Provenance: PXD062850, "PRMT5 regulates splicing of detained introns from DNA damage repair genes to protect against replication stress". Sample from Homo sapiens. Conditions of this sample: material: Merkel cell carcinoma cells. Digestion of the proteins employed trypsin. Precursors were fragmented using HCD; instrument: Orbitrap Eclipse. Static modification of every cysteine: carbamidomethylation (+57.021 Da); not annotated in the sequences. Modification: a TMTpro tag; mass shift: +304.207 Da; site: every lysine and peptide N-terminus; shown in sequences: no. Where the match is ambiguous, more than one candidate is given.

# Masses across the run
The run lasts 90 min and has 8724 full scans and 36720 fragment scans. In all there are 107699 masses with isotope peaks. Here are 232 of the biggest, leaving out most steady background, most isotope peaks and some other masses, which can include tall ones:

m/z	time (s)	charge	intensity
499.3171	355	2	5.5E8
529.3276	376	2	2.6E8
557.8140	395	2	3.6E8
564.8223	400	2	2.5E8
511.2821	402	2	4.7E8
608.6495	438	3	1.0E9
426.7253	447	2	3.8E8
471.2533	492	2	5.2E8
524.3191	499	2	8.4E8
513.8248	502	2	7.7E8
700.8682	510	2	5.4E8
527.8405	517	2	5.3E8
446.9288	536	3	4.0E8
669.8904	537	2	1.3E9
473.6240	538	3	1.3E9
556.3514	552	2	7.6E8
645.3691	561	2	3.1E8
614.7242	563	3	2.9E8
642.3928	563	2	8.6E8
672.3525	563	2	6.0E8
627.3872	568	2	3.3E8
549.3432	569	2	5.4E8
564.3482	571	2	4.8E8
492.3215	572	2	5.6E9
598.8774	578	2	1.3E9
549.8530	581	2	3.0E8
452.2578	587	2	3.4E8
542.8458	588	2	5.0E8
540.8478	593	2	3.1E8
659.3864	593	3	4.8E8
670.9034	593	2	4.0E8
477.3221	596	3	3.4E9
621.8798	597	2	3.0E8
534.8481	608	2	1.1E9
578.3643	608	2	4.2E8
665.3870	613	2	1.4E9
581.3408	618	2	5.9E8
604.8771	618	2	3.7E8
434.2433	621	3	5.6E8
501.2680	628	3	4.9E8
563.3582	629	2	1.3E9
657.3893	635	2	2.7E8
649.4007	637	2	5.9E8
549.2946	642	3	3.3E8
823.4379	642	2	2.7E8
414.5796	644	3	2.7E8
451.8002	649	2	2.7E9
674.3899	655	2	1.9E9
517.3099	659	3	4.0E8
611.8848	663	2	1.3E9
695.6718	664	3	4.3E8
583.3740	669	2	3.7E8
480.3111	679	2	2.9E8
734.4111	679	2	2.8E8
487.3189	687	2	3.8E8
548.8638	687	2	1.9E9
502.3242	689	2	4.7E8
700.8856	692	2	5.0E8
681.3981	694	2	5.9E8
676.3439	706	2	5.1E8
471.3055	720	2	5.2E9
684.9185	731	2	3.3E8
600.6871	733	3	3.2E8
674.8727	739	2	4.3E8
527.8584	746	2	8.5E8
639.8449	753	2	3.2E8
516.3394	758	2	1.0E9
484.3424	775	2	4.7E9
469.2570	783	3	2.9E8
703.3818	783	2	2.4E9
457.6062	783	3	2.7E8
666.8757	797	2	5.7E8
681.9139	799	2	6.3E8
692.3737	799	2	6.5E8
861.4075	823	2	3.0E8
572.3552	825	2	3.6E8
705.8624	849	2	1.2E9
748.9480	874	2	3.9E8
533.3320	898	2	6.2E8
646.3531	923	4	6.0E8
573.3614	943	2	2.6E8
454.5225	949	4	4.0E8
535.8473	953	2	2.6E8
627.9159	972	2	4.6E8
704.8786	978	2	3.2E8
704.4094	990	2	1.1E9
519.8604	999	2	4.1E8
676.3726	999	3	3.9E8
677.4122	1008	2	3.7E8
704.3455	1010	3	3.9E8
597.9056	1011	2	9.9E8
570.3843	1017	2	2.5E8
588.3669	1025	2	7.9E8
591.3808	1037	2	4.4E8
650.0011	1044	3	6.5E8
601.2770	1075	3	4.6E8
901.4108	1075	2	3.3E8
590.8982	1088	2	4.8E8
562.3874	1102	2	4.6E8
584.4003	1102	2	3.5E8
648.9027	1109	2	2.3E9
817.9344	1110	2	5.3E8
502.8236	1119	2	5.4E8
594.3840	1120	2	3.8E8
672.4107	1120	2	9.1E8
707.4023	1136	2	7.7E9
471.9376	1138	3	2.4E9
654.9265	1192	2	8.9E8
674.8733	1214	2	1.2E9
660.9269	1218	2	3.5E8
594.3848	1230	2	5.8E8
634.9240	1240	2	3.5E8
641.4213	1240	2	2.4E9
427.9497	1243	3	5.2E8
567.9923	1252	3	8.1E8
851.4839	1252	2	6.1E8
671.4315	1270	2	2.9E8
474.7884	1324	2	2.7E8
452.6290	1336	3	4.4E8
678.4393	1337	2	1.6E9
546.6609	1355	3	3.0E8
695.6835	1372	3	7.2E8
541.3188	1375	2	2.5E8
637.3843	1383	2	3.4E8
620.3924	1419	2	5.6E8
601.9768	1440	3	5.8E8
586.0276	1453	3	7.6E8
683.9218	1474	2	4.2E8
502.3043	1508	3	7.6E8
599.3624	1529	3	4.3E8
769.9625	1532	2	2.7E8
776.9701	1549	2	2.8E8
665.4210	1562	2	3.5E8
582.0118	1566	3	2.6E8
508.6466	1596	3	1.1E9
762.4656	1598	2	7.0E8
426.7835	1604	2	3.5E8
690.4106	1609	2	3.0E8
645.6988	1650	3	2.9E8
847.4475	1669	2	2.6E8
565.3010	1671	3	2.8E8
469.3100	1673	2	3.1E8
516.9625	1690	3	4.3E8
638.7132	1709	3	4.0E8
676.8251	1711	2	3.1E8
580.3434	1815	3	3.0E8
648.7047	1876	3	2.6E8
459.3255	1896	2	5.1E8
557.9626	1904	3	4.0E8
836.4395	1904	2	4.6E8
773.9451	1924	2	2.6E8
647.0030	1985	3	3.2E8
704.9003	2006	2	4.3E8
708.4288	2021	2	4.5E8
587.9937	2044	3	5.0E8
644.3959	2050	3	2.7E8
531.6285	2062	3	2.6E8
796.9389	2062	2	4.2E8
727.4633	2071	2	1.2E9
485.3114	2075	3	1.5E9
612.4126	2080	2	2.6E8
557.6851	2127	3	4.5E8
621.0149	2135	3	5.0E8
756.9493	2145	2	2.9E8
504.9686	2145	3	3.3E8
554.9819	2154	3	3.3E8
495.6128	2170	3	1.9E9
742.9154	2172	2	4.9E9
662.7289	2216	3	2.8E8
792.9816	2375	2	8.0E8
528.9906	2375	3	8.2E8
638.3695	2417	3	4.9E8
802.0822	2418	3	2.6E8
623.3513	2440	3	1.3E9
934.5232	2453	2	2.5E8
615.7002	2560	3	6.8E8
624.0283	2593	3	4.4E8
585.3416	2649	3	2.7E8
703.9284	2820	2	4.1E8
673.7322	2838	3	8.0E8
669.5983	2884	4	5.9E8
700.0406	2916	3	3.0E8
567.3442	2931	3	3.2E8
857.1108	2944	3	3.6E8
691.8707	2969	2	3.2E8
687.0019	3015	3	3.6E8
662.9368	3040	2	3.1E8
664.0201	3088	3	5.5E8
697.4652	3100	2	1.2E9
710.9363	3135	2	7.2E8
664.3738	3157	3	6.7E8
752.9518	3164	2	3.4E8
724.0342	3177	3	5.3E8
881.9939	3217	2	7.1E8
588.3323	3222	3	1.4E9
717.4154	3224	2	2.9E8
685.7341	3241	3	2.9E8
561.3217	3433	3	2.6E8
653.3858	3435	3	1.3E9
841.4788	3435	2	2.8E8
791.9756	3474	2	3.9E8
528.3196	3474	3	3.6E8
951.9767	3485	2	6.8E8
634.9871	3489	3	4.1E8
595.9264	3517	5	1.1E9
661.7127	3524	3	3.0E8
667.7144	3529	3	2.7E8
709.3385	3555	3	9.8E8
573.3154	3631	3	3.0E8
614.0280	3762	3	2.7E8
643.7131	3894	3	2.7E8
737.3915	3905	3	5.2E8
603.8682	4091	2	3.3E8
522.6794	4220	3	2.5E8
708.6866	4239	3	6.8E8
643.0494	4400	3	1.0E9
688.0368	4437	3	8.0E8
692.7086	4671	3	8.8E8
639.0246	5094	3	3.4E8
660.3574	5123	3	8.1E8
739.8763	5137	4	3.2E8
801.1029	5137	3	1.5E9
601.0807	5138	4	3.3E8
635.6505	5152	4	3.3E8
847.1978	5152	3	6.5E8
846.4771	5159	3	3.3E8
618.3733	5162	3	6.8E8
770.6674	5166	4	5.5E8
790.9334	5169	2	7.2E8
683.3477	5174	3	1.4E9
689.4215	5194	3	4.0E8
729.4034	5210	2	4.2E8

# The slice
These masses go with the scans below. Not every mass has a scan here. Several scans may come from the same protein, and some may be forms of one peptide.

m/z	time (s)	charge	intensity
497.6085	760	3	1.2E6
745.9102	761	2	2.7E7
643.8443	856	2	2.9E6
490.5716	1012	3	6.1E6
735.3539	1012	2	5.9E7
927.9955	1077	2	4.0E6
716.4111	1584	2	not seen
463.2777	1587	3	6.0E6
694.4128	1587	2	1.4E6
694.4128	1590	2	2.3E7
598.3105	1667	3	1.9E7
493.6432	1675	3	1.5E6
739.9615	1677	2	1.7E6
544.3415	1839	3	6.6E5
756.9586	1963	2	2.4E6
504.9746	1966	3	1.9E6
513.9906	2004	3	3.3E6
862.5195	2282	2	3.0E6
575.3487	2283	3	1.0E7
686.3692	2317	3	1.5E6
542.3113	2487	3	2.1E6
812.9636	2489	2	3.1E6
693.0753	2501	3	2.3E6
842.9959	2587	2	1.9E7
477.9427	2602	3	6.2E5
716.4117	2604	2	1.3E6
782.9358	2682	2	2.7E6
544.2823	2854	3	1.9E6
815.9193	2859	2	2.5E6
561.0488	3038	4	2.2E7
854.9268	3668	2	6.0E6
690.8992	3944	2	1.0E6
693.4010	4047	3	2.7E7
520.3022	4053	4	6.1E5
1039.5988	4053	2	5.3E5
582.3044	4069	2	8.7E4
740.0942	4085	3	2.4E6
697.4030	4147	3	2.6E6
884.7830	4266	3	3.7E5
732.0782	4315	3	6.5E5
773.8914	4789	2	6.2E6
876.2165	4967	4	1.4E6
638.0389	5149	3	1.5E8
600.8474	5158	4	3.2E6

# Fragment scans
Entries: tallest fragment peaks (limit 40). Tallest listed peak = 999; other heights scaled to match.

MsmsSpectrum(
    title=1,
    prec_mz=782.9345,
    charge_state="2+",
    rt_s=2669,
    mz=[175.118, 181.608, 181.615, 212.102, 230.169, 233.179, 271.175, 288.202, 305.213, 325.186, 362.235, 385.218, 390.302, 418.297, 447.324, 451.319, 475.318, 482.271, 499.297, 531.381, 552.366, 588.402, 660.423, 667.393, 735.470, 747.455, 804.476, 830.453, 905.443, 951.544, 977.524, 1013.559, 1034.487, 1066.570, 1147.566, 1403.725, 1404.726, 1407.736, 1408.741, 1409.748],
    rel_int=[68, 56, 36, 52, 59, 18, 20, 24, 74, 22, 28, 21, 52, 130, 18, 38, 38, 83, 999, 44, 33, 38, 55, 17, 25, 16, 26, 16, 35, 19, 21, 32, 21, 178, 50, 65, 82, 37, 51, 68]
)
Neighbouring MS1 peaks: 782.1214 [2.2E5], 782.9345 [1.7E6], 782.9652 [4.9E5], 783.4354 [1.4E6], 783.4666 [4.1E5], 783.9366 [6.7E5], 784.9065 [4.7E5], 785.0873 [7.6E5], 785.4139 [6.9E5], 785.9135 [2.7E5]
Best hit: LLESGFDPNIR 99%
From: Ankyrin repeat domain-containing protein 46 (ANKRD46, Q86W74)
Assigned peaks:
499.297 → y4
1066.570 → b7
418.297 → b1
482.271 → y4-NH3
305.213 → cleaved tag
175.118 → y1
660.423 → b3
390.302 → a1
212.102 → int PN
1147.566 → y10
531.381 → b2
905.443 → y8
804.476 → b5
288.202 → y2
325.186 → int PNI
385.218 → y3-NH3
1034.487 → y9
271.175 → y2-NH3
951.544 → b6
747.455 → b4

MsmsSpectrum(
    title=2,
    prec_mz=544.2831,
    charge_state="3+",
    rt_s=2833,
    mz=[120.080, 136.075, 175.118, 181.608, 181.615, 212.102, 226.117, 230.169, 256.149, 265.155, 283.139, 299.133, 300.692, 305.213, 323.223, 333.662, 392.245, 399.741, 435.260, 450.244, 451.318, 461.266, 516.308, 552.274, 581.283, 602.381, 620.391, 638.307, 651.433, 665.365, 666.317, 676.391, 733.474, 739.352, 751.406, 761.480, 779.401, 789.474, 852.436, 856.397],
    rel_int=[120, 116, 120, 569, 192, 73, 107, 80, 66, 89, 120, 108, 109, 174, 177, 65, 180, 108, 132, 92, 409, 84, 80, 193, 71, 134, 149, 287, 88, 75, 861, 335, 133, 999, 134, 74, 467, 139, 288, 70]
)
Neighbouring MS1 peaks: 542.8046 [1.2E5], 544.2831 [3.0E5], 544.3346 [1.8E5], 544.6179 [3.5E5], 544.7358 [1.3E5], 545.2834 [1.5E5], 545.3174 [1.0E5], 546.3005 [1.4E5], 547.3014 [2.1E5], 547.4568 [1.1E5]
Best hit: SCNLITGMFQR 99%
From: Elongation factor 1-gamma (EEF1G, P26641)
Assigned peaks:
739.352 → y6
666.317 → b3
779.401 → b4
852.436 → y7
638.307 → y5
552.274 → b2
392.245 → b1
305.213 → cleaved tag
751.406 → a4
120.080 → immonium F
175.118 → y1
450.244 → y3
581.283 → y4

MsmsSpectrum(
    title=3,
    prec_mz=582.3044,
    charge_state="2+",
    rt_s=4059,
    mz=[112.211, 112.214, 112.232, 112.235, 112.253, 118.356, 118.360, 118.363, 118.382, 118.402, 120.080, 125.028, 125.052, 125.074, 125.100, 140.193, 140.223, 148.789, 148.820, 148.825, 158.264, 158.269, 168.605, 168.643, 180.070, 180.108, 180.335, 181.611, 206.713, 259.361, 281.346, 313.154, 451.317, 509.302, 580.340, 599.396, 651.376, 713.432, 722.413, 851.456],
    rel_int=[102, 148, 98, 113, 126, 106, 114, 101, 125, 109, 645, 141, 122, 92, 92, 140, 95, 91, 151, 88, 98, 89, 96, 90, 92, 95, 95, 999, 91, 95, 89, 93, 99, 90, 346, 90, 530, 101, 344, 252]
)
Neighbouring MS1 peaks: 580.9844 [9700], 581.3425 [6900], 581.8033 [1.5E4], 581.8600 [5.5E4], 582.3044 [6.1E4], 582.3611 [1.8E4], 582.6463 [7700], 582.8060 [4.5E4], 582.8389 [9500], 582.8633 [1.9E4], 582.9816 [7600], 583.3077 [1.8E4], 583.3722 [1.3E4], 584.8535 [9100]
Best hit: GFAAAEFF 95%
From: Bridge-like lipid transfer protein family member 3A (BLTP3A, Q6BDS2)
Assigned peaks:
120.080 → immonium F
651.376 → b4
580.340 → b3
722.413 → b5
851.456 → b6
313.154 → y2
509.302 → b2

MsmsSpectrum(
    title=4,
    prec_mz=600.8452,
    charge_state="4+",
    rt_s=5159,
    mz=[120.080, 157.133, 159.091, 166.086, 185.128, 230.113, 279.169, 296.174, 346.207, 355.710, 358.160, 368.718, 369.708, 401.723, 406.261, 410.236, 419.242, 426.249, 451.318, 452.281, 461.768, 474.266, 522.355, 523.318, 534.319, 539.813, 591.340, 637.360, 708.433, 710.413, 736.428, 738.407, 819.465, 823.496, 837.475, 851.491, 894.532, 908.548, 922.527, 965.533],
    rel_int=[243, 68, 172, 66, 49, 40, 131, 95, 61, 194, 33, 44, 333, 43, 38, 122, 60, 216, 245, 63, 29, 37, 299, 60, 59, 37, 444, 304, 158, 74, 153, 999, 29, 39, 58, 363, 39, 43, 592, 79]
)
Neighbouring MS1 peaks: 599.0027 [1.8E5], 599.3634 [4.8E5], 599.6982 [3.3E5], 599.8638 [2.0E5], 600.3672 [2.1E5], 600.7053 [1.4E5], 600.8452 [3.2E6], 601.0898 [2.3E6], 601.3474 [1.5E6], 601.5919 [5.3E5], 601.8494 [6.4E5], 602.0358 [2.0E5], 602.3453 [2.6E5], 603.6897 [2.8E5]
Best hit: FANVTQIEDAVSLWAK 90%
From: Splicing factor 3A subunit 3 (SF3A3, Q12874)
Assigned peaks:
637.360 → b3
522.355 → y2
451.318 → y1
120.080 → immonium F
159.091 → immonium W
708.433 → y3
736.428 → b4
965.533 → b6
452.281 → b1
346.207 → y3-NH3 2+
523.318 → b2
837.475 → b5
908.548 → y5
358.160 → int IED
819.465 → b5-H2O

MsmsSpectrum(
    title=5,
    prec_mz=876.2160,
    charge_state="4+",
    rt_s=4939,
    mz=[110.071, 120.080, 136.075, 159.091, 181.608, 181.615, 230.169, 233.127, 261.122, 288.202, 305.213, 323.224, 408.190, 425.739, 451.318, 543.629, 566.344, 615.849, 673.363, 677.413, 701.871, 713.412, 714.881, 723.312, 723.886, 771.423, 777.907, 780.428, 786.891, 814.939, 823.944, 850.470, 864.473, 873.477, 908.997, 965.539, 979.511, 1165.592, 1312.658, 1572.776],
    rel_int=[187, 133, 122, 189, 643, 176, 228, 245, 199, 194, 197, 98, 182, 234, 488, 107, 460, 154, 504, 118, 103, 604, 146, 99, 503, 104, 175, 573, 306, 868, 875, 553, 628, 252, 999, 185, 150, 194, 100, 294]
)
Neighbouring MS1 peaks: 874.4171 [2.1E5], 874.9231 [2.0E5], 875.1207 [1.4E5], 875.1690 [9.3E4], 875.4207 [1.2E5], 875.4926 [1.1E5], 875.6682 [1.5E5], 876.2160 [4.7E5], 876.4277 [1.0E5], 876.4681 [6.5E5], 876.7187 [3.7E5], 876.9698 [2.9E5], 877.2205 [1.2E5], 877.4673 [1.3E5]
Best hit: KYSNEDTLSVALPYFWEHFDK 99%
From: Elongation factor 1-gamma (EEF1G, P26641)
Assigned peaks:
908.997 → b11 2+
823.944 → b9 2+
814.939 → b9-H2O 2+
864.473 → b10-H2O 2+
713.412 → y3
780.428 → b8 2+
850.470 → y4
673.363 → b6 2+
723.886 → b7 2+
451.318 → y1
566.344 → y2
786.891 → y9 2+
1572.776 → y9
873.477 → b10 2+
233.127 → int PY-CO
425.739 → y4 2+
261.122 → int PY
305.213 → cleaved tag
1165.592 → y6
159.091 → immonium W
110.071 → immonium H
965.539 → b12 2+
408.190 → int PYF
615.849 → b5 2+
979.511 → y5
714.881 → b7-H2O 2+
120.080 → immonium F
136.075 → immonium Y
771.423 → b8-H2O 2+
1312.658 → y7
723.312 → int PYFWE

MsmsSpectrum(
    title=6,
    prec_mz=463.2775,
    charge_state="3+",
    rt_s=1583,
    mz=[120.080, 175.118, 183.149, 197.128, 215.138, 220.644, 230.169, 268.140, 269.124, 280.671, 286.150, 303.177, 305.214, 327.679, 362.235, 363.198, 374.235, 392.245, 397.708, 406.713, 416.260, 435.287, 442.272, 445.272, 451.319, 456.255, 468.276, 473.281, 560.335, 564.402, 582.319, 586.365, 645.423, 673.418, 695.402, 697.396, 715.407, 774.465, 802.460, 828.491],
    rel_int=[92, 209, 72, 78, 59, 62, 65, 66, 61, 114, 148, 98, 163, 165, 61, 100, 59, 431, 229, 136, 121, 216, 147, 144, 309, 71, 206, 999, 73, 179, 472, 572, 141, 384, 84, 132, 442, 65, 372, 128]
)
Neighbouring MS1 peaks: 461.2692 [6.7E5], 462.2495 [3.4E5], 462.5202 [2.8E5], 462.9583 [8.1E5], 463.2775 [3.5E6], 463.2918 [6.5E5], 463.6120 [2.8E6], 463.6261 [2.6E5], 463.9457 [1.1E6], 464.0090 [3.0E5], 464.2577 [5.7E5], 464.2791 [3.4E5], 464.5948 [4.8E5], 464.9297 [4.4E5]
Best hit: SAPLEIGLQR 99%
From: Parafibromin (CDC73, Q6P1J9)
Assigned peaks:
473.281 → y4
586.365 → y5
715.407 → y6
392.245 → b1
673.418 → b4
802.460 → b5
435.287 → a2
175.118 → y1
305.214 → cleaved tag
286.150 → y2-NH3
445.272 → b2-H2O
645.423 → a4
697.396 → y6-H2O
828.491 → y7
416.260 → y3
303.177 → y2
560.335 → b3
456.255 → y4-NH3
774.465 → a5

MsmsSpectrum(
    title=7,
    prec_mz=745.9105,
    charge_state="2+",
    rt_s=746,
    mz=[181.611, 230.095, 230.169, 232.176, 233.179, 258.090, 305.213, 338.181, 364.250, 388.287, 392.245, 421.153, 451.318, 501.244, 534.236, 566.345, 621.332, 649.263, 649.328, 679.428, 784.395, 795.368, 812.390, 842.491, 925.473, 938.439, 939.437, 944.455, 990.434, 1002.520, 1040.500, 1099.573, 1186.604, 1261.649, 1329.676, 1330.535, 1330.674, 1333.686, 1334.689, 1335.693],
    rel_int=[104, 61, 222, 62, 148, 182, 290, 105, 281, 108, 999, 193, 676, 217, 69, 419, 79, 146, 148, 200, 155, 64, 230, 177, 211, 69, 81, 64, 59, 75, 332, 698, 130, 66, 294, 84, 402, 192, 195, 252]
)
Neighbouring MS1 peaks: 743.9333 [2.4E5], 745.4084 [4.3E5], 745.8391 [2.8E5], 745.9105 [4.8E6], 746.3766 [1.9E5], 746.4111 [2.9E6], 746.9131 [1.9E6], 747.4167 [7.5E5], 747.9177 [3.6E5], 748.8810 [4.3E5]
Best hit: SPCYIDK 99%
From: Aldehyde dehydrogenase family 3 member A2 (ALDH3A2, P51648)
Assigned peaks:
392.245 → b1
1099.573 → y6
451.318 → y1
566.345 → y2
1040.500 → b6
305.213 → cleaved tag
364.250 → a1
812.390 → b4
925.473 → b5
679.428 → y3
421.153 → int PCY
258.090 → int PC
842.491 → y4
784.395 → a4
649.328 → b3
649.263 → int PCYID
621.332 → a3
1002.520 → y5
534.236 → int PCYI
230.095 → int PC-CO

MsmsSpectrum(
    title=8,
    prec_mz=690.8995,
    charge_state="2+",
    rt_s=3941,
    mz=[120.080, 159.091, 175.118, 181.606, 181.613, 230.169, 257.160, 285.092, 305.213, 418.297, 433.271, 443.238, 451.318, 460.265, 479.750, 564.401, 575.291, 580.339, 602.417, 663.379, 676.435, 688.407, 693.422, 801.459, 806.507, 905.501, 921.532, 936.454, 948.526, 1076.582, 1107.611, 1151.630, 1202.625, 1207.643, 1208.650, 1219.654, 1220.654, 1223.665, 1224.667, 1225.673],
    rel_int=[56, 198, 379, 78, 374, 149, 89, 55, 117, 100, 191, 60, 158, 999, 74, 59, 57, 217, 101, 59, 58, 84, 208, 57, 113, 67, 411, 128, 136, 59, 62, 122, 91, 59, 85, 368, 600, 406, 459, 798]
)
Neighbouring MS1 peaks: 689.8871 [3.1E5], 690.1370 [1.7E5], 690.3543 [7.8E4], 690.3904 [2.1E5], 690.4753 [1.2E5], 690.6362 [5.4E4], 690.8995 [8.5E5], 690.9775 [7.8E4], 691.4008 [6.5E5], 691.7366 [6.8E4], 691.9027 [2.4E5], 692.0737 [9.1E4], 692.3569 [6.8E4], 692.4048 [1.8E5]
Best hit: QFLIDWVR 99%
From: ATP-dependent RNA helicase DHX29 (DHX29, Q7Z478)
Assigned peaks:
460.265 → y3
921.532 → b5
175.118 → y1
580.339 → b2
693.422 → b3
159.091 → immonium W
433.271 → b1
948.526 → y7
305.213 → cleaved tag
806.507 → b4
257.160 → y2-NH3
1107.611 → b6
443.238 → y3-NH3
801.459 → y6
575.291 → y4
120.080 → immonium F

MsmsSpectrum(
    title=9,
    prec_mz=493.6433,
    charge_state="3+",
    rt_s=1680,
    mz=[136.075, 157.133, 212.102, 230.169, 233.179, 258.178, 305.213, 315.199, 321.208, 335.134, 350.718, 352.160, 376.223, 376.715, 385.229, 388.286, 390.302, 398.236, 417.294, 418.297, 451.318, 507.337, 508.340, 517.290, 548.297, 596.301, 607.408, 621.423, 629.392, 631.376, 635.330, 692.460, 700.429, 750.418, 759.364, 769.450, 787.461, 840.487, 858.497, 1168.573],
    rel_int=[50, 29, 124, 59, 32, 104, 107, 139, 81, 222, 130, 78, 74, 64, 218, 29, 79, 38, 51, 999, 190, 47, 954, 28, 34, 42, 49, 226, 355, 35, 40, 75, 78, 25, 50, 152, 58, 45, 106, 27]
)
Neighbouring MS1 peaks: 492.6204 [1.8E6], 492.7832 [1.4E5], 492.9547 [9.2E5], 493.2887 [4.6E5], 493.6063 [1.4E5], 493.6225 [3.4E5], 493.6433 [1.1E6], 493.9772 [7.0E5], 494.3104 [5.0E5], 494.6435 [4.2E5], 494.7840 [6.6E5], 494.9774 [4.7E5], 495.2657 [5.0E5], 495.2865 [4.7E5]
Best hit: LPNASALGK 99%
From: Fucose-1-phosphate guanylyltransferase (FPGT, O14772)
Assigned peaks:
418.297 → b1
508.340 → y2
629.392 → b3
621.423 → y3
451.318 → y1
769.450 → b5-H2O
212.102 → int PN
305.213 → cleaved tag
858.497 → b6
390.302 → a1
700.429 → b4
692.460 → y4
787.461 → b5
840.487 → b6-H2O

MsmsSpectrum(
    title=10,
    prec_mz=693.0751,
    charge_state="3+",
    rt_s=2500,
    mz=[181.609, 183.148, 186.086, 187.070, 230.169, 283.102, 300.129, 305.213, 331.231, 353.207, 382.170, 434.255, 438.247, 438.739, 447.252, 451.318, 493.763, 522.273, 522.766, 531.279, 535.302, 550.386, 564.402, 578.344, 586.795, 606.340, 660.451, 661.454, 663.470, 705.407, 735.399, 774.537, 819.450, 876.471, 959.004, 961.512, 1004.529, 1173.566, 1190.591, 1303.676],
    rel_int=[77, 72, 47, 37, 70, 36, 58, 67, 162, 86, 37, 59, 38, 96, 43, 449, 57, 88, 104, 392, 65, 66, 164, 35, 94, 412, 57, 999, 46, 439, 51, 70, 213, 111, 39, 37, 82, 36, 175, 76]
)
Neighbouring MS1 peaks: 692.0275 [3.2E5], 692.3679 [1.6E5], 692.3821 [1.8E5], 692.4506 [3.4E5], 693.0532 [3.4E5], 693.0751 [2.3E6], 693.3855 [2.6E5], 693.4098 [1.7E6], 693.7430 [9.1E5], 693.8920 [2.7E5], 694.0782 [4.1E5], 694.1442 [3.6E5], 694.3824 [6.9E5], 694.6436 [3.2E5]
Best hit: ETAVNGQGELIPLK 99%
From: Bridge-like lipid transfer protein family member 3A (BLTP3A, Q6BDS2)
Assigned peaks:
661.454 → y3
451.318 → y1
705.407 → b4
606.340 → b3
819.450 → b5
1190.591 → b9
564.402 → y2
331.231 → y3 2+
876.471 → b6
1004.529 → b7
1303.676 → b10
774.537 → y4
305.213 → cleaved tag
535.302 → b2
434.255 → b1
300.129 → int NGQ
186.086 → int GQ
187.070 → int GE
1173.566 → b9-NH3
578.344 → a3

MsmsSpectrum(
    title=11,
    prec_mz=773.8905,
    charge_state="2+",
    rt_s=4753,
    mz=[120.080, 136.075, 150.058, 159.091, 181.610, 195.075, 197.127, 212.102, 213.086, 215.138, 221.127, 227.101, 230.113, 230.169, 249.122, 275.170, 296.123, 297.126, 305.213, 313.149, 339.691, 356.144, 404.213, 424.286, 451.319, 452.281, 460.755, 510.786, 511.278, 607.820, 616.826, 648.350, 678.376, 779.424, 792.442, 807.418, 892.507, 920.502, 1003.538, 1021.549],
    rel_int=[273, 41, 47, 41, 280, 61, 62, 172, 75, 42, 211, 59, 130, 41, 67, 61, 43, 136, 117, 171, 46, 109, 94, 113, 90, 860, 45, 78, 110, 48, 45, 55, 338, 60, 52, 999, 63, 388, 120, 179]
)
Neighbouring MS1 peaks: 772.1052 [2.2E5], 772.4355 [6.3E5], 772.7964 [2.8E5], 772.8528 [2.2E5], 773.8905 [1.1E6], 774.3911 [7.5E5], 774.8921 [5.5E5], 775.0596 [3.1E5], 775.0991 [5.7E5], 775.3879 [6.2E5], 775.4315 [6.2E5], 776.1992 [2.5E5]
Best hit: FPEELTQTFM 99%
From: Elongation factor 1-gamma (EEF1G, P26641)
Assigned peaks:
807.418 → b4
452.281 → b1
920.502 → b5
678.376 → b3
120.080 → immonium F
221.127 → int TF-CO
1021.549 → b6
212.102 → int TQ-H2O
297.126 → y2
230.113 → int TQ
1003.538 → b6-H2O
305.213 → cleaved tag
424.286 → a1
356.144 → int PEE
249.122 → int TF
892.507 → a5
197.127 → int LT-H2O
779.424 → a4
227.101 → int PE
150.058 → y1
215.138 → int LT

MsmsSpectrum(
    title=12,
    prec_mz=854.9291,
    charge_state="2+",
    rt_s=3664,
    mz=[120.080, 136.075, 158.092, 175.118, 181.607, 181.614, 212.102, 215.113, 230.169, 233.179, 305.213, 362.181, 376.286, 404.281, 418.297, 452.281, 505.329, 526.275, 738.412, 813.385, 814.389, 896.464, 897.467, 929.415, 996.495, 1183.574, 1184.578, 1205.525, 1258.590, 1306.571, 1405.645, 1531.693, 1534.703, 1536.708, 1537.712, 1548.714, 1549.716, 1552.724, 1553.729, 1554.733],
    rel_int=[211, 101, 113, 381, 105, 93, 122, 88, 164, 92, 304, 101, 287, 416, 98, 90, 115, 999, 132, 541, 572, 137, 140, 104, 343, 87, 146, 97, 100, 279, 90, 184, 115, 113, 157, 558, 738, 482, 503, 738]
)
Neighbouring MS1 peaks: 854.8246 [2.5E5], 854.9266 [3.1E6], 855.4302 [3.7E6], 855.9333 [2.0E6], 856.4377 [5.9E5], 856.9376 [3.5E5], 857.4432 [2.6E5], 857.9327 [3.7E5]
Best hit: VTFEDATDFFGR 90%
From: Nuclear receptor 2C2-associated protein (NR2C2AP, Q86WQ0)
Assigned peaks:
526.275 → y4
813.385 → y7
404.281 → b1
175.118 → y1
305.213 → cleaved tag
376.286 → a1
120.080 → immonium F
897.467 → b5 M+1
896.464 → b5
505.329 → b2
158.092 → y1-NH3
362.181 → y3-NH3
215.113 → y2-NH3
1183.574 → b8

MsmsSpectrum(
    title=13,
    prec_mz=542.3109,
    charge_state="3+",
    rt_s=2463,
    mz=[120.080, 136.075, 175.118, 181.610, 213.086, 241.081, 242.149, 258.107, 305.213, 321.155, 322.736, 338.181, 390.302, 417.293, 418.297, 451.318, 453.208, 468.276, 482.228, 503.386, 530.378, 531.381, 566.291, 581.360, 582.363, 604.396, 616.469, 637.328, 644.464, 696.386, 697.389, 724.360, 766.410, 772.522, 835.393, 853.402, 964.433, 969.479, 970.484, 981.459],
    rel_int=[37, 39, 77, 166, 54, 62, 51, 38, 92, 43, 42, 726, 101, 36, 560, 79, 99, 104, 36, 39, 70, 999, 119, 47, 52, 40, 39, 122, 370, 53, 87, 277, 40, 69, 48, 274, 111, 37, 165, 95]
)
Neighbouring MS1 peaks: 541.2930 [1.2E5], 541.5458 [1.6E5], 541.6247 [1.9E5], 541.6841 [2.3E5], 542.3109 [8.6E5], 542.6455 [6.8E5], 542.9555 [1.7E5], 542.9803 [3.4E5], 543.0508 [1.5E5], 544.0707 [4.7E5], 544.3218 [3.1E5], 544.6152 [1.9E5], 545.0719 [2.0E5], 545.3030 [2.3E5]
Best hit: IIIQESALDYR 99%
From: Golgi apparatus protein 1 (GLG1, Q92896)
Assigned peaks:
531.381 → b2
338.181 → y2
418.297 → b1
644.464 → b3
724.360 → y6
853.402 → y7
637.328 → y5
566.291 → y4
964.433 → y8-NH3
390.302 → a1
453.208 → y3
981.459 → y8
305.213 → cleaved tag
175.118 → y1
772.522 → b4
242.149 → int IQ
835.393 → y7-H2O
321.155 → y2-NH3
136.075 → immonium Y
503.386 → a2
616.469 → a3
258.107 → int QE
482.228 → y8-H2O 2+

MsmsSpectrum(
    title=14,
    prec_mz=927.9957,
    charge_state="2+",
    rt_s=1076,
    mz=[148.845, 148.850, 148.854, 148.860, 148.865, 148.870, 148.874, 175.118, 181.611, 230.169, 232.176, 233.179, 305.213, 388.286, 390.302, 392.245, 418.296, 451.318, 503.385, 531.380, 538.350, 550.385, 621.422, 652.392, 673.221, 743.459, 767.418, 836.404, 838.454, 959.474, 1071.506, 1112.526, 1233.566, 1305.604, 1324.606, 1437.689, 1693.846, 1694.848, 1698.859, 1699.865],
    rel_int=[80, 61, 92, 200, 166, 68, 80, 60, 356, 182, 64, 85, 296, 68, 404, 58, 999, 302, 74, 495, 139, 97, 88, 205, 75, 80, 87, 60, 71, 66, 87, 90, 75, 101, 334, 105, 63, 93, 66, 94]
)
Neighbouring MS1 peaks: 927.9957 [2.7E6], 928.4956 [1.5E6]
Best hit: IIPDCNADNSK 99%
From: Upstream stimulatory factor 2 (USF2, Q15853)
Assigned peaks:
418.296 → b1
531.380 → b2
390.302 → a1
1324.606 → y9
451.318 → y1
305.213 → cleaved tag
652.392 → y3
538.350 → y2
1437.689 → y10
1112.526 → y7
767.418 → y4
743.459 → b4
673.221 → int PDCNAD
503.385 → a2
838.454 → y5

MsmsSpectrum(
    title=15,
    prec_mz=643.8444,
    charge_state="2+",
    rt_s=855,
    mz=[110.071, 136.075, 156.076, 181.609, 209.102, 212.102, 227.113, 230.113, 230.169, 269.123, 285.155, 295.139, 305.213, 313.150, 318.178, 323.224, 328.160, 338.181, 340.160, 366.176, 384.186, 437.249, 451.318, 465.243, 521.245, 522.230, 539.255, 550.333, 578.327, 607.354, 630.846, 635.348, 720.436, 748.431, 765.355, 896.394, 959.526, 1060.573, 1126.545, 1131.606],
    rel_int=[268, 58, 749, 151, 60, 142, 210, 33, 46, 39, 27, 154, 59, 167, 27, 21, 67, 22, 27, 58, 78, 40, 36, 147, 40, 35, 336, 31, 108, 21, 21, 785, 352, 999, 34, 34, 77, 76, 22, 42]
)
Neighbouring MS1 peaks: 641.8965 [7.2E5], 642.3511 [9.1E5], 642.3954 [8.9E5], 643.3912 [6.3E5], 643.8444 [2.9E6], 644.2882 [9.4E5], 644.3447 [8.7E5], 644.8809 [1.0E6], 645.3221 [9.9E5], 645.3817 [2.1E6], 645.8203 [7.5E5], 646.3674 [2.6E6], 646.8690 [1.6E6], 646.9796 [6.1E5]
Best hit: CLGIPNTAH 99%
From: Splicing factor 3A subunit 3 (SF3A3, Q12874)
Assigned peaks:
748.431 → b4
635.348 → b3
156.076 → y1
720.436 → a4
539.255 → y5
110.071 → immonium H
227.113 → y2
313.150 → int PNT
295.139 → int PNT-H2O
465.243 → b1
212.102 → int PN
578.327 → b2
384.186 → int PNTA
959.526 → b6
1060.573 → b7
328.160 → y3
209.102 → y2-H2O
305.213 → cleaved tag
1131.606 → b8
437.249 → a1
521.245 → y5-H2O
522.230 → y5-NH3
550.333 → a2
607.354 → a3

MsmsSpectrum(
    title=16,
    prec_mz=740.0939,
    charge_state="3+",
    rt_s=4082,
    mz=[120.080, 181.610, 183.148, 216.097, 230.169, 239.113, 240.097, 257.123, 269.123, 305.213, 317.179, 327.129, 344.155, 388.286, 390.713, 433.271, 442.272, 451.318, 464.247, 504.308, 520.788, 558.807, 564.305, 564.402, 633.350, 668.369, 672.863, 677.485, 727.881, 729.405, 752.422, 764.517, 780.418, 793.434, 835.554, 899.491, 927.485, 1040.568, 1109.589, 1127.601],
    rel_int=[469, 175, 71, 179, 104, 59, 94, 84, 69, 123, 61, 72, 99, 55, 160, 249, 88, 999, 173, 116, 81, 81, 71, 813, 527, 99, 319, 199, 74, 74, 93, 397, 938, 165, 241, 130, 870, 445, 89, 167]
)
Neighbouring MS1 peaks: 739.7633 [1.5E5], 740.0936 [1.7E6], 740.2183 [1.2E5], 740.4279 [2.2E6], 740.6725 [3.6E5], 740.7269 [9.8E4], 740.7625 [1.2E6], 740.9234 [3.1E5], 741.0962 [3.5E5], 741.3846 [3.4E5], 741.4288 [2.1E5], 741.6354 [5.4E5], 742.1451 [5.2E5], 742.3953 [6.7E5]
Best hit: QAEFFLSQQASLLK 99%
From: Anaphase-promoting complex subunit 5 (ANAPC5, Q9UJX4)
Assigned peaks:
451.318 → y1
780.418 → b4
927.485 → b5
564.402 → y2
633.350 → b3
120.080 → immonium F
1040.568 → b6
764.517 → y4
433.271 → b1
835.554 → y5
677.485 → y3
216.097 → int SQ
1127.601 → b7
899.491 → a5
305.213 → cleaved tag
504.308 → b2
344.155 → int SQQ
752.422 → a4
1109.589 → b7-H2O
257.123 → int QQ

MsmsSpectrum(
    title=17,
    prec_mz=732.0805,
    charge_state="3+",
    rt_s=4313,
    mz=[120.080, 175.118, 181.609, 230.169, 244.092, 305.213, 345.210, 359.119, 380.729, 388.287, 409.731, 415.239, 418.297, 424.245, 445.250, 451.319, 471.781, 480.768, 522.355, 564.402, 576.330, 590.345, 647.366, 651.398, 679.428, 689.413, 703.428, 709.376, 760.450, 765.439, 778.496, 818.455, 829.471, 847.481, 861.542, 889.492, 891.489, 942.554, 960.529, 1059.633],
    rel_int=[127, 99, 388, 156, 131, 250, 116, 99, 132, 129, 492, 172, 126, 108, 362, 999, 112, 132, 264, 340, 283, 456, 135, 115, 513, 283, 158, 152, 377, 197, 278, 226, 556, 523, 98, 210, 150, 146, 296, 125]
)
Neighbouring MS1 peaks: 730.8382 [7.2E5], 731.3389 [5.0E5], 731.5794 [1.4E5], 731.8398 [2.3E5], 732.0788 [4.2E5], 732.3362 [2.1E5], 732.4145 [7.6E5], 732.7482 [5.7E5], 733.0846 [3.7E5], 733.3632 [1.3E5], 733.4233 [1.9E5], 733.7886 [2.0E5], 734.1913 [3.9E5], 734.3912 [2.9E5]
Best hit: AEALEAAIENLNEAK 90%
From: Anaphase-promoting complex subunit 5 (ANAPC5, Q9UJX4)
Assigned peaks:
451.319 → y1
960.529 → b7
576.330 → b3
689.413 → b4
522.355 → y2
305.213 → cleaved tag
818.455 → b5
889.492 → b6
765.439 → y4
651.398 → y3
Likely interfering peptide: GIDLGSLVDNEVDLK/3 at m/z 732.42, with y2 564.402, b3 590.345, y3 679.428, b4 703.428, b5 760.450, y4 778.496, b6 847.481, b8 1059.633

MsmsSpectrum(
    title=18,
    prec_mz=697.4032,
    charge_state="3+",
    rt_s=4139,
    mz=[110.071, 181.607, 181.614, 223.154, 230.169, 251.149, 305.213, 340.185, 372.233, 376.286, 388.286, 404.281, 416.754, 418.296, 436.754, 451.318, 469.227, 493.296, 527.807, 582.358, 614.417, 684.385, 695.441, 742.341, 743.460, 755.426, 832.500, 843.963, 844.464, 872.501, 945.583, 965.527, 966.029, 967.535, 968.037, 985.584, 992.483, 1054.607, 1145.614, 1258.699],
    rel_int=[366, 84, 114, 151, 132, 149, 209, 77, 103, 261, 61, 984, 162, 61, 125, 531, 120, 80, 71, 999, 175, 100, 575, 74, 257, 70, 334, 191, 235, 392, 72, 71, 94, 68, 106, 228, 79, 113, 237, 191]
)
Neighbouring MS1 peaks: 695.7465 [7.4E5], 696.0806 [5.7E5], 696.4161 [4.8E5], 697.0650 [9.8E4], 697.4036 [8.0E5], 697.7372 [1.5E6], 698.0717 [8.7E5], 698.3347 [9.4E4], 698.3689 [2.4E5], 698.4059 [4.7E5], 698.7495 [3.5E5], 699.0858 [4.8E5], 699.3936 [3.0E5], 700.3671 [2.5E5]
Best hit: VPLEELCLHIMK 99%
From: ATP-dependent RNA helicase DHX29 (DHX29, Q7Z478)
Assigned peaks:
582.358 → y2
404.281 → b1
695.441 → y3
451.318 → y1
872.501 → b5
110.071 → immonium H
832.500 → y4
376.286 → a1
743.460 → b4
1145.614 → b7
844.464 → y11 2+ M+1
985.584 → b6
305.213 → cleaved tag
843.963 → y11 2+
1258.699 → b8
614.417 → b3
416.754 → y4 2+
223.154 → int LH-CO
251.149 → int LH
469.227 → int PLEE
340.185 → int PLE
742.341 → int PLEELC
945.583 → y5

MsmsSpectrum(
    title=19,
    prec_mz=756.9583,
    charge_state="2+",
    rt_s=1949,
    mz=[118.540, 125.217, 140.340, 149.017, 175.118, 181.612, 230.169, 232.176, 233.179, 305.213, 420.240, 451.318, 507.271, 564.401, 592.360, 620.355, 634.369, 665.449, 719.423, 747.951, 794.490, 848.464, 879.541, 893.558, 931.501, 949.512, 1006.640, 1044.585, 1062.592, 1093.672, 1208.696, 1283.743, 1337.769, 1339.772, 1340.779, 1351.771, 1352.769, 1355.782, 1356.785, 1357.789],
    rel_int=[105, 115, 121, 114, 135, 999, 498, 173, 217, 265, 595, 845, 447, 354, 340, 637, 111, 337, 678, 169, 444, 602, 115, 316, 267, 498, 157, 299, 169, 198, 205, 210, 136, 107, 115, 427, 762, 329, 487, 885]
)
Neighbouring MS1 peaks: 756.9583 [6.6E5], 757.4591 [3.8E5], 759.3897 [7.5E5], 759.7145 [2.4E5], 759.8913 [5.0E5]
Best hit: DSIVETLK 99%
From: ATP-dependent RNA helicase DHX29 (DHX29, Q7Z478)
Assigned peaks:
451.318 → y1
719.423 → b4
620.355 → b3
848.464 → b5
420.240 → b1
949.512 → b6
507.271 → b2
794.490 → y4
564.401 → y2
592.360 → a3
665.449 → y3
893.558 → y5
1044.585 → b7-H2O
931.501 → b6-H2O
305.213 → cleaved tag
1093.672 → y7
1062.592 → b7
747.951 → precursor-H2O 2+
1006.640 → y6

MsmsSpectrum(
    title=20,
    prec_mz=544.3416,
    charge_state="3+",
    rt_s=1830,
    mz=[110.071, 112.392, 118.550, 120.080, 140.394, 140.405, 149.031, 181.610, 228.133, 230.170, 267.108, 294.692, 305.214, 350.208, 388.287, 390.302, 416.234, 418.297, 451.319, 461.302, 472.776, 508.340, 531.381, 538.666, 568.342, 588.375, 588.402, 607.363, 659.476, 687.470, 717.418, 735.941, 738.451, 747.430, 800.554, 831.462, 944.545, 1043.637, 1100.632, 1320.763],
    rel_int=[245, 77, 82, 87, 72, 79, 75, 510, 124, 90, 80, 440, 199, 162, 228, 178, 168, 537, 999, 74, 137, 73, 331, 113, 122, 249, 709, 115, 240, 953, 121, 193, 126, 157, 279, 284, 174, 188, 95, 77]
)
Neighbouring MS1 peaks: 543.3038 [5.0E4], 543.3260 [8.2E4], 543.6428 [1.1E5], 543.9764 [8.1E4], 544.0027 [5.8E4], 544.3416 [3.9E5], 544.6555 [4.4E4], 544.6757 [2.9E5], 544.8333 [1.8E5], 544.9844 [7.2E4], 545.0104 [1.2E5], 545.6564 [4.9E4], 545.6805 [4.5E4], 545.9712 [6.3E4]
Best hit: IIGVINEHK 99%
From: ATP-dependent RNA helicase DHX29 (DHX29, Q7Z478)
Assigned peaks:
451.319 → y1
687.470 → b4
588.402 → b3
418.297 → b1
294.692 → y2 2+
531.381 → b2
831.462 → y4
800.554 → b5
588.375 → y2
110.071 → immonium H
659.476 → a4
305.214 → cleaved tag
1043.637 → b7
390.302 → a1
944.545 → y5
416.234 → y4 2+
350.208 → y3-H2O 2+
472.776 → y5 2+
228.133 → int IN
717.418 → y3
607.363 → y8 2+
538.666 → precursor-NH3 3+
1100.632 → y7
267.108 → int EH

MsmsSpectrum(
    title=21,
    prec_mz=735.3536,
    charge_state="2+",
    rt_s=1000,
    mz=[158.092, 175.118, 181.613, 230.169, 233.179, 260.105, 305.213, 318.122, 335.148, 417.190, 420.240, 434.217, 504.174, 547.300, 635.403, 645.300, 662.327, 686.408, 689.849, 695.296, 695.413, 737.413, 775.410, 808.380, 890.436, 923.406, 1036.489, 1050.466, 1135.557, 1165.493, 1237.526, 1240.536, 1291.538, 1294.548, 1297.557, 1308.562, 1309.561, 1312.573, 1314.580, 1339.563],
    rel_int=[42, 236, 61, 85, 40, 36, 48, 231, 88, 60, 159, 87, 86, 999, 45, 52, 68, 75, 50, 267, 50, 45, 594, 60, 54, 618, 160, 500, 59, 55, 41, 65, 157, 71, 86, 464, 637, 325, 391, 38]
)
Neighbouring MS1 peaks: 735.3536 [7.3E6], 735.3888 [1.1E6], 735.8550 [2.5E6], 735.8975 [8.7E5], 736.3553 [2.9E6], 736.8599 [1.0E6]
Best hit: DCDLDIVCR 99%
From: Aldehyde dehydrogenase family 3 member A2 (ALDH3A2, P51648)
Assigned peaks:
547.300 → y4
923.406 → b5
775.410 → y6
1050.466 → y8
695.296 → b3
175.118 → y1
318.122 → y2-NH3
1036.489 → b6
420.240 → b1
335.148 → y2
434.217 → y3
504.174 → int CDLD
662.327 → y5
417.190 → y3-NH3
808.380 → b4
1135.557 → b7
890.436 → y7
645.300 → y5-NH3
305.213 → cleaved tag
158.092 → y1-NH3
260.105 → int VC

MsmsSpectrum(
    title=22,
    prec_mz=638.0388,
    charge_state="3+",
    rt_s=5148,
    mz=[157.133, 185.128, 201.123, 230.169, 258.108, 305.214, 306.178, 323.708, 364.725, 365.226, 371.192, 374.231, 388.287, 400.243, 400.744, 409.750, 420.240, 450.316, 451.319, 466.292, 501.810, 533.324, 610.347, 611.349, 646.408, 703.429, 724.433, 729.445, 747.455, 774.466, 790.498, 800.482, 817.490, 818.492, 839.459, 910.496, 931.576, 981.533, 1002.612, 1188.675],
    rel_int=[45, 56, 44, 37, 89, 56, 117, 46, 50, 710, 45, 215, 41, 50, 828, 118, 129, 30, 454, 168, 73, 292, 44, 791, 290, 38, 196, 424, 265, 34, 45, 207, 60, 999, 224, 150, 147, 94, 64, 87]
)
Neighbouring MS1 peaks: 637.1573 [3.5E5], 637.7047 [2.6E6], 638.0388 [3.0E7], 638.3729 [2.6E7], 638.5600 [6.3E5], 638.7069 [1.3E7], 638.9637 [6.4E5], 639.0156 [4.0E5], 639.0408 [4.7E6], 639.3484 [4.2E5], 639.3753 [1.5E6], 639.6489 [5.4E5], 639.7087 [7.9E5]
Best hit: DILTAIAADLCK 99%
From: Aldehyde dehydrogenase family 3 member A2 (ALDH3A2, P51648)
Assigned peaks:
818.492 → b5
611.349 → y2
451.319 → y1
729.445 → b4-H2O
533.324 → b2
646.408 → b3
747.455 → b4
839.459 → y4
800.482 → b5-H2O
724.433 → y3
910.496 → y5
931.576 → b6
420.240 → b1
306.178 → y2 2+
981.533 → y6
258.108 → int AAD
1188.675 → b9
1002.612 → b7
185.128 → int AI
305.214 → cleaved tag
790.498 → a5
371.192 → int IAAD
157.133 → int AI-CO

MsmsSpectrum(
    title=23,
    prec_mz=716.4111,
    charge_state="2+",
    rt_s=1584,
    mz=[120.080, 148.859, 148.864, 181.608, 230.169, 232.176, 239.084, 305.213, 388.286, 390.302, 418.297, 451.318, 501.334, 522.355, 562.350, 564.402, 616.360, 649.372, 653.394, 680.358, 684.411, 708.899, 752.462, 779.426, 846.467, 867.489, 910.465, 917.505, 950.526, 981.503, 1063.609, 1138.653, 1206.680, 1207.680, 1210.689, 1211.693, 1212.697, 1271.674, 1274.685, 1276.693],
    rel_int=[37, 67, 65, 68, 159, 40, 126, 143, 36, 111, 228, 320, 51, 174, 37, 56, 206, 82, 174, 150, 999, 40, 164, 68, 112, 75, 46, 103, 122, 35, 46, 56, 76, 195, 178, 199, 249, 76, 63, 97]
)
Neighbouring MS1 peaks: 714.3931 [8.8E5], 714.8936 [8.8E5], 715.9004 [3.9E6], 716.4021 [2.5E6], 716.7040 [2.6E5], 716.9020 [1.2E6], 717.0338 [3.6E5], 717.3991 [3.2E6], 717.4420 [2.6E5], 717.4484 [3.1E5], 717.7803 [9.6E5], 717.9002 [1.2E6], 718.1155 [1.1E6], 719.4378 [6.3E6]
Best hit: LM(ox)DVMAK 99%
From: Splicing factor 3A subunit 3 (SF3A3, Q12874)
Assigned peaks:
684.411 → precursor-CH4SO 2+
451.318 → y1
418.297 → b1
616.360 → b3-CH4SO
522.355 → y2
653.394 → y3
752.462 → y4
680.358 → b3
305.213 → cleaved tag
950.526 → y6-CH4SO
846.467 → b5-CH4SO
390.302 → a1
917.505 → b6-CH4SO
867.489 → y5
779.426 → b4
501.334 → b2-CH4SO
910.465 → b5
981.503 → b6

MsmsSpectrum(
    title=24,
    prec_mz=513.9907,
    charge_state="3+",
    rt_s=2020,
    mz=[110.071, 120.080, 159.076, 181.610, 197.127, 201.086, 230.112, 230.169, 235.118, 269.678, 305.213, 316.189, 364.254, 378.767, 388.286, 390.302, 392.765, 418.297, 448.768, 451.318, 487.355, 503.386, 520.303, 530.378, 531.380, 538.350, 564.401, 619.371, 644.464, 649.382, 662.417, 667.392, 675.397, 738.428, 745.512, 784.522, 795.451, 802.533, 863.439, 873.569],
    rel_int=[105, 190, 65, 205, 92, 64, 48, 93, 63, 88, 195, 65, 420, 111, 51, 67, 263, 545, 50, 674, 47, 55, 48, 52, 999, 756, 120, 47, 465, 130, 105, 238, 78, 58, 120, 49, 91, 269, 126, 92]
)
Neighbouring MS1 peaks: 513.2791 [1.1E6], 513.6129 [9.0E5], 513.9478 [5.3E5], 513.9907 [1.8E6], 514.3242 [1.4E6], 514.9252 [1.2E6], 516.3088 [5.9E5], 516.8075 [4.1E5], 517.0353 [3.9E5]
Best hit: LILTGAESK 99%
From: Anaphase-promoting complex subunit 5 (ANAPC5, Q9UJX4)
Assigned peaks:
531.380 → b2
538.350 → y2
451.318 → y1
418.297 → b1
644.464 → b3
802.533 → b5
667.392 → y3
305.213 → cleaved tag
649.382 → y3-H2O
745.512 → b4
873.569 → b6
795.451 → y5
269.678 → y2 2+
390.302 → a1
159.076 → int TG
201.086 → int AE
738.428 → y4
503.386 → a2
784.522 → b5-H2O
230.112 → int TGA

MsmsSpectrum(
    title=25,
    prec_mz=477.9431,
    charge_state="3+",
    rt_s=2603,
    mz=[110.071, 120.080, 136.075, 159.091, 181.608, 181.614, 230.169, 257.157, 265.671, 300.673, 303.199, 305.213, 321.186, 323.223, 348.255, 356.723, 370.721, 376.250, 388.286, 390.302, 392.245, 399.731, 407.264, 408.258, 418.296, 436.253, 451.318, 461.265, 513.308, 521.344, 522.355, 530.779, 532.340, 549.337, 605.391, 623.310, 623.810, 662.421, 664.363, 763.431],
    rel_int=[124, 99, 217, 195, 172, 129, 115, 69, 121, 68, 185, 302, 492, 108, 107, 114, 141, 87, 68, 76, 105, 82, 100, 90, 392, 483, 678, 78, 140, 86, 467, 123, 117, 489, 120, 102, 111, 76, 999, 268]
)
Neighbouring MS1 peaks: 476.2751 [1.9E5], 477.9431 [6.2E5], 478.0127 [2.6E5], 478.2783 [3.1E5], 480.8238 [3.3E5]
The same neutral mass as scan 23, in a different charge state, but 17 min later. A modification may sit on another residue here, which would move the fragments between the two sites. The peaks in common include that scan's b1, y1 and y2.
Best hit: LMDVM(ox)AK 99%
From: Splicing factor 3A subunit 3 (SF3A3, Q12874)
Assigned peaks:
664.363 → b3
451.318 → y1
549.337 → b2
522.355 → y2
418.296 → b1
305.213 → cleaved tag
763.431 → b4
605.391 → y3-CH4SO
521.344 → a2
390.302 → a1

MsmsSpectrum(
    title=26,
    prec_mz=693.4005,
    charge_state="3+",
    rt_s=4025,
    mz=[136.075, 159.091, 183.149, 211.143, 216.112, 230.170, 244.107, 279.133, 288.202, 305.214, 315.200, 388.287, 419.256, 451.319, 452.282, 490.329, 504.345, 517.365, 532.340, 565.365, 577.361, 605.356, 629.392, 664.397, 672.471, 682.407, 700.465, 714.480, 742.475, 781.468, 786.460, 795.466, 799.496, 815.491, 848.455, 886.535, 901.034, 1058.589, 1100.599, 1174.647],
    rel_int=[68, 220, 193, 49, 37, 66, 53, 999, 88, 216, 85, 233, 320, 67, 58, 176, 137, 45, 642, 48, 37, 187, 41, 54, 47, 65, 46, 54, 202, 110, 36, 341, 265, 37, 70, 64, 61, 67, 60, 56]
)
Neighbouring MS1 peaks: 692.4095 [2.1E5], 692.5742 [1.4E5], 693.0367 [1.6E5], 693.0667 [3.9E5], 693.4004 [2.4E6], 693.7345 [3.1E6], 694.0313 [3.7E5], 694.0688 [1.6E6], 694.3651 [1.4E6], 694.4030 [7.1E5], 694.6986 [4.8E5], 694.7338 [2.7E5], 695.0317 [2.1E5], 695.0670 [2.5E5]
Best hit: NLPLGWDGKPIPY 99%
From: Splicing factor 3A subunit 3 (SF3A3, Q12874)
Assigned peaks:
279.133 → y2
532.340 → b2
795.466 → b9 2+
419.256 → b1
799.496 → b5
159.091 → immonium W
305.214 → cleaved tag
742.475 → b4
183.149 → int LP-CO
605.356 → int DGK
490.329 → int GK
504.345 → a2
136.075 → immonium Y
1100.599 → b7
714.480 → a4
244.107 → int GW
211.143 → int LP
700.465 → int GKPI
629.392 → b3
216.112 → int GW-CO
786.460 → b9-H2O 2+

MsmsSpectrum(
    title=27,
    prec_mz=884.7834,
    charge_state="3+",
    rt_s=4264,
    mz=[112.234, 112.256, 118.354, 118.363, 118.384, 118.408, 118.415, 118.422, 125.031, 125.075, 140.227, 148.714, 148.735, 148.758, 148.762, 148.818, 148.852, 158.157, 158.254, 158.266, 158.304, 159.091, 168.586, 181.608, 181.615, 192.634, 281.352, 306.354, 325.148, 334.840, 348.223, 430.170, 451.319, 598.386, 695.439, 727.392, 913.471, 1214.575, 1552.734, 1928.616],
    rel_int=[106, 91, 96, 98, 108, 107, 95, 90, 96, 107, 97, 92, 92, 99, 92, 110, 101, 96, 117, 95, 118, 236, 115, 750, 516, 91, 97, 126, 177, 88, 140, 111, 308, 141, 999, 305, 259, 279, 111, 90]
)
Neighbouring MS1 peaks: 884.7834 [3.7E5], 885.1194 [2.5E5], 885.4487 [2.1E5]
Best hit: TYGTWWDQCPSASLPFK 90%
From: F-box/LRR-repeat protein 4 (FBXL4, Q9UKA2)
Assigned peaks:
695.439 → y3
451.319 → y1
727.392 → b4
1214.575 → b7
913.471 → b5
159.091 → immonium W
598.386 → y2
348.223 → y3 2+
430.170 → int WDQ

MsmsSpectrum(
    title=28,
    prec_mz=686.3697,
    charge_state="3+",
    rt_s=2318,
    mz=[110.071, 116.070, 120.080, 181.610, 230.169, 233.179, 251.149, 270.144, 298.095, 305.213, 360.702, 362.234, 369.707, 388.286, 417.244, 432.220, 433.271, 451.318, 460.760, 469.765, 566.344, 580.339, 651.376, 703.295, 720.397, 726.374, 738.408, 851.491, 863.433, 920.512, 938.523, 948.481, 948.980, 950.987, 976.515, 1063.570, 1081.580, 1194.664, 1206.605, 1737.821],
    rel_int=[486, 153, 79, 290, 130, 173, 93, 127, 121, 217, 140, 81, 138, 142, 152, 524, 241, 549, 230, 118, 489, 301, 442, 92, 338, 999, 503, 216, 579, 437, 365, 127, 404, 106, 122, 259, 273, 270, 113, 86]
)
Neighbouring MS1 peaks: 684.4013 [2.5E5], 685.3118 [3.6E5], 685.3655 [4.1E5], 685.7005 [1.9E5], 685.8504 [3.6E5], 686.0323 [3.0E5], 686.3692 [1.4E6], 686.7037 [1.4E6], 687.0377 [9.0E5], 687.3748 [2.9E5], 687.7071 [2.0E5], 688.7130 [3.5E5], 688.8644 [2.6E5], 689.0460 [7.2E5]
Best hit: GTFAALSELHCDK 99%
From: Hemoglobin subunit beta (HBB, P02070, Bos taurus) (or a close relative), a common contaminant
Assigned peaks:
726.374 → y3
863.433 → y4
451.318 → y1
432.220 → y4 2+
566.344 → y2
110.071 → immonium H
1081.580 → b8
1194.664 → b9
1063.570 → b8-H2O
305.213 → cleaved tag
976.515 → y5
298.095 → int HC
251.149 → int LH
362.234 → b1
120.080 → immonium F

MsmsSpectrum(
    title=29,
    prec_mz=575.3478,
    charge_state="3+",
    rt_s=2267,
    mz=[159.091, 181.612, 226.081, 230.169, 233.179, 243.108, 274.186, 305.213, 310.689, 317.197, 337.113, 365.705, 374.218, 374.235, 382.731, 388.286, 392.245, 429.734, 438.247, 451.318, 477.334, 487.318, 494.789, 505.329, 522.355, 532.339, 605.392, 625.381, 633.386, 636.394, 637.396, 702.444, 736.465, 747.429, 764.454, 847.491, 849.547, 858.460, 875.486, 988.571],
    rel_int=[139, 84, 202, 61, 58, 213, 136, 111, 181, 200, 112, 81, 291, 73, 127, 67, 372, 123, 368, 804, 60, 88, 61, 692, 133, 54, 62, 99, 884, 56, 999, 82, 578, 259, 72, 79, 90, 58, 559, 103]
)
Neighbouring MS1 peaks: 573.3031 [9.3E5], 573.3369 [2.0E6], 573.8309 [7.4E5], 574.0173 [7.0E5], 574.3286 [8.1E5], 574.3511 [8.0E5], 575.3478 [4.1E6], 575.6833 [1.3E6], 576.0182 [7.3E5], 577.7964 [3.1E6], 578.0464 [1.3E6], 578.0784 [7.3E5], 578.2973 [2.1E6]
Best hit: SLQNQIVWK 99%
From: Aldehyde dehydrogenase family 3 member A2 (ALDH3A2, P51648)
Assigned peaks:
637.396 → y2
633.386 → b3
451.318 → y1
505.329 → b2
736.465 → y3
875.486 → b5
392.245 → b1
747.429 → b4
243.108 → int QN
310.689 → y2-NH3 2+
159.091 → immonium W
305.213 → cleaved tag
988.571 → b6
849.547 → y4
487.318 → b2-H2O
847.491 → a5
605.392 → a3
477.334 → a2
858.460 → b5-NH3

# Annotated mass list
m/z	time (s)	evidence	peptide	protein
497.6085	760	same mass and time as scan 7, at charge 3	SPCYIDK	ALDH3A2
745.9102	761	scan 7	SPCYIDK	ALDH3A2
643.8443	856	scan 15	CLGIPNTAH	SF3A3
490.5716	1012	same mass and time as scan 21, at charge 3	DCDLDIVCR	ALDH3A2
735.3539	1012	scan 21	DCDLDIVCR	ALDH3A2
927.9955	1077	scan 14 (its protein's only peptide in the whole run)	IIPDCNADNSK	USF2 (rests on one peptide)
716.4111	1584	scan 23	LM(ox)DVMAK	SF3A3
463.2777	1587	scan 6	SAPLEIGLQR	CDC73
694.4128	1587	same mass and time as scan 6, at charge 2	SAPLEIGLQR	CDC73
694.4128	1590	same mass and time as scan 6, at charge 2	SAPLEIGLQR	CDC73
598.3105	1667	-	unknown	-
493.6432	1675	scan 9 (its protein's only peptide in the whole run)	LPNASALGK	FPGT (rests on one peptide)
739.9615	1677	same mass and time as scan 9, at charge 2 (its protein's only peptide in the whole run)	LPNASALGK	FPGT (rests on one peptide)
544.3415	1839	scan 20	IIGVINEHK	DHX29
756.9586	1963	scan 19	DSIVETLK	DHX29
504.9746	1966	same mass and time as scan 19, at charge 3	DSIVETLK	DHX29
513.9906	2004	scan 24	LILTGAESK	ANAPC5
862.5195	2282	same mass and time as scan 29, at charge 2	SLQNQIVWK	ALDH3A2
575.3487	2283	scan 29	SLQNQIVWK	ALDH3A2
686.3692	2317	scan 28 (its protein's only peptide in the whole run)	GTFAALSELHCDK	HBB of Bos taurus (or a close relative), a contaminant (rests on one peptide)
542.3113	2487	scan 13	IIIQESALDYR	GLG1
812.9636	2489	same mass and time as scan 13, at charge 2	IIIQESALDYR	GLG1
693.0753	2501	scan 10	ETAVNGQGELIPLK	BLTP3A
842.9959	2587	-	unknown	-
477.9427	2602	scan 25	LMDVM(ox)AK	SF3A3
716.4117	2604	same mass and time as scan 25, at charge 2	LMDVM(ox)AK	SF3A3
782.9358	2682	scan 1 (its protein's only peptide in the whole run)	LLESGFDPNIR	ANKRD46 (rests on one peptide)
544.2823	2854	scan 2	SCNLITGMFQR	EEF1G
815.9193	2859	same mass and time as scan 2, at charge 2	SCNLITGMFQR	EEF1G
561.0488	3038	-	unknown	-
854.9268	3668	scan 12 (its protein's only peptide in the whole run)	VTFEDATDFFGR	NR2C2AP (rests on one peptide)
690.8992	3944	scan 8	QFLIDWVR	DHX29
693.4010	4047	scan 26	NLPLGWDGKPIPY	SF3A3
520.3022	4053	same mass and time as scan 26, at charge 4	NLPLGWDGKPIPY	SF3A3
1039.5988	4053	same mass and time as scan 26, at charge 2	NLPLGWDGKPIPY	SF3A3
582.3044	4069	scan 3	GFAAAEFF	BLTP3A
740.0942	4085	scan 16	QAEFFLSQQASLLK	ANAPC5
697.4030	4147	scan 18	VPLEELCLHIMK	DHX29
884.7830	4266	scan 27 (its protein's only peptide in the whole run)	TYGTWWDQCPSASLPFK	FBXL4 (rests on one peptide)
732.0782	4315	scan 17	AEALEAAIENLNEAK	ANAPC5
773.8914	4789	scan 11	FPEELTQTFM	EEF1G
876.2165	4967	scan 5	KYSNEDTLSVALPYFWEHFDK	EEF1G
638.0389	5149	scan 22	DILTAIAADLCK	ALDH3A2
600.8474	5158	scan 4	FANVTQIEDAVSLWAK	SF3A3

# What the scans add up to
- Scans 2, 5 and 11: 3 peptides of Elongation factor 1-gamma (EEF1G, P26641). These scans cover residues 296-316 and 328-348 of its 437 residues.
- Scans 3 and 10: 2 peptides of Bridge-like lipid transfer protein family member 3A (BLTP3A, Q6BDS2). These scans cover residues 637-644 and 999-1012 of its 1440 residues.
- Scans 4, 15, 23, 25 and 26: 4 peptides of Splicing factor 3A subunit 3 (SF3A3, Q12874). These scans cover residues 18-24, 382-394 and 437-461 of its 501 residues.
- Scans 7, 21, 22 and 29: 4 peptides of Aldehyde dehydrogenase family 3 member A2 (ALDH3A2, P51648). These scans cover residues 40-51, 212-227 and 252-260 of its 485 residues.
- Scans 8, 18, 19 and 20: 4 peptides of ATP-dependent RNA helicase DHX29 (DHX29, Q7Z478). These scans cover residues 98-106, 381-388, 579-586 and 1013-1024 of its 1369 residues.
- Scans 16, 17 and 24: 3 peptides of Anaphase-promoting complex subunit 5 (ANAPC5, Q9UJX4). These scans cover residues 211-224, 281-289 and 684-698 of its 755 residues.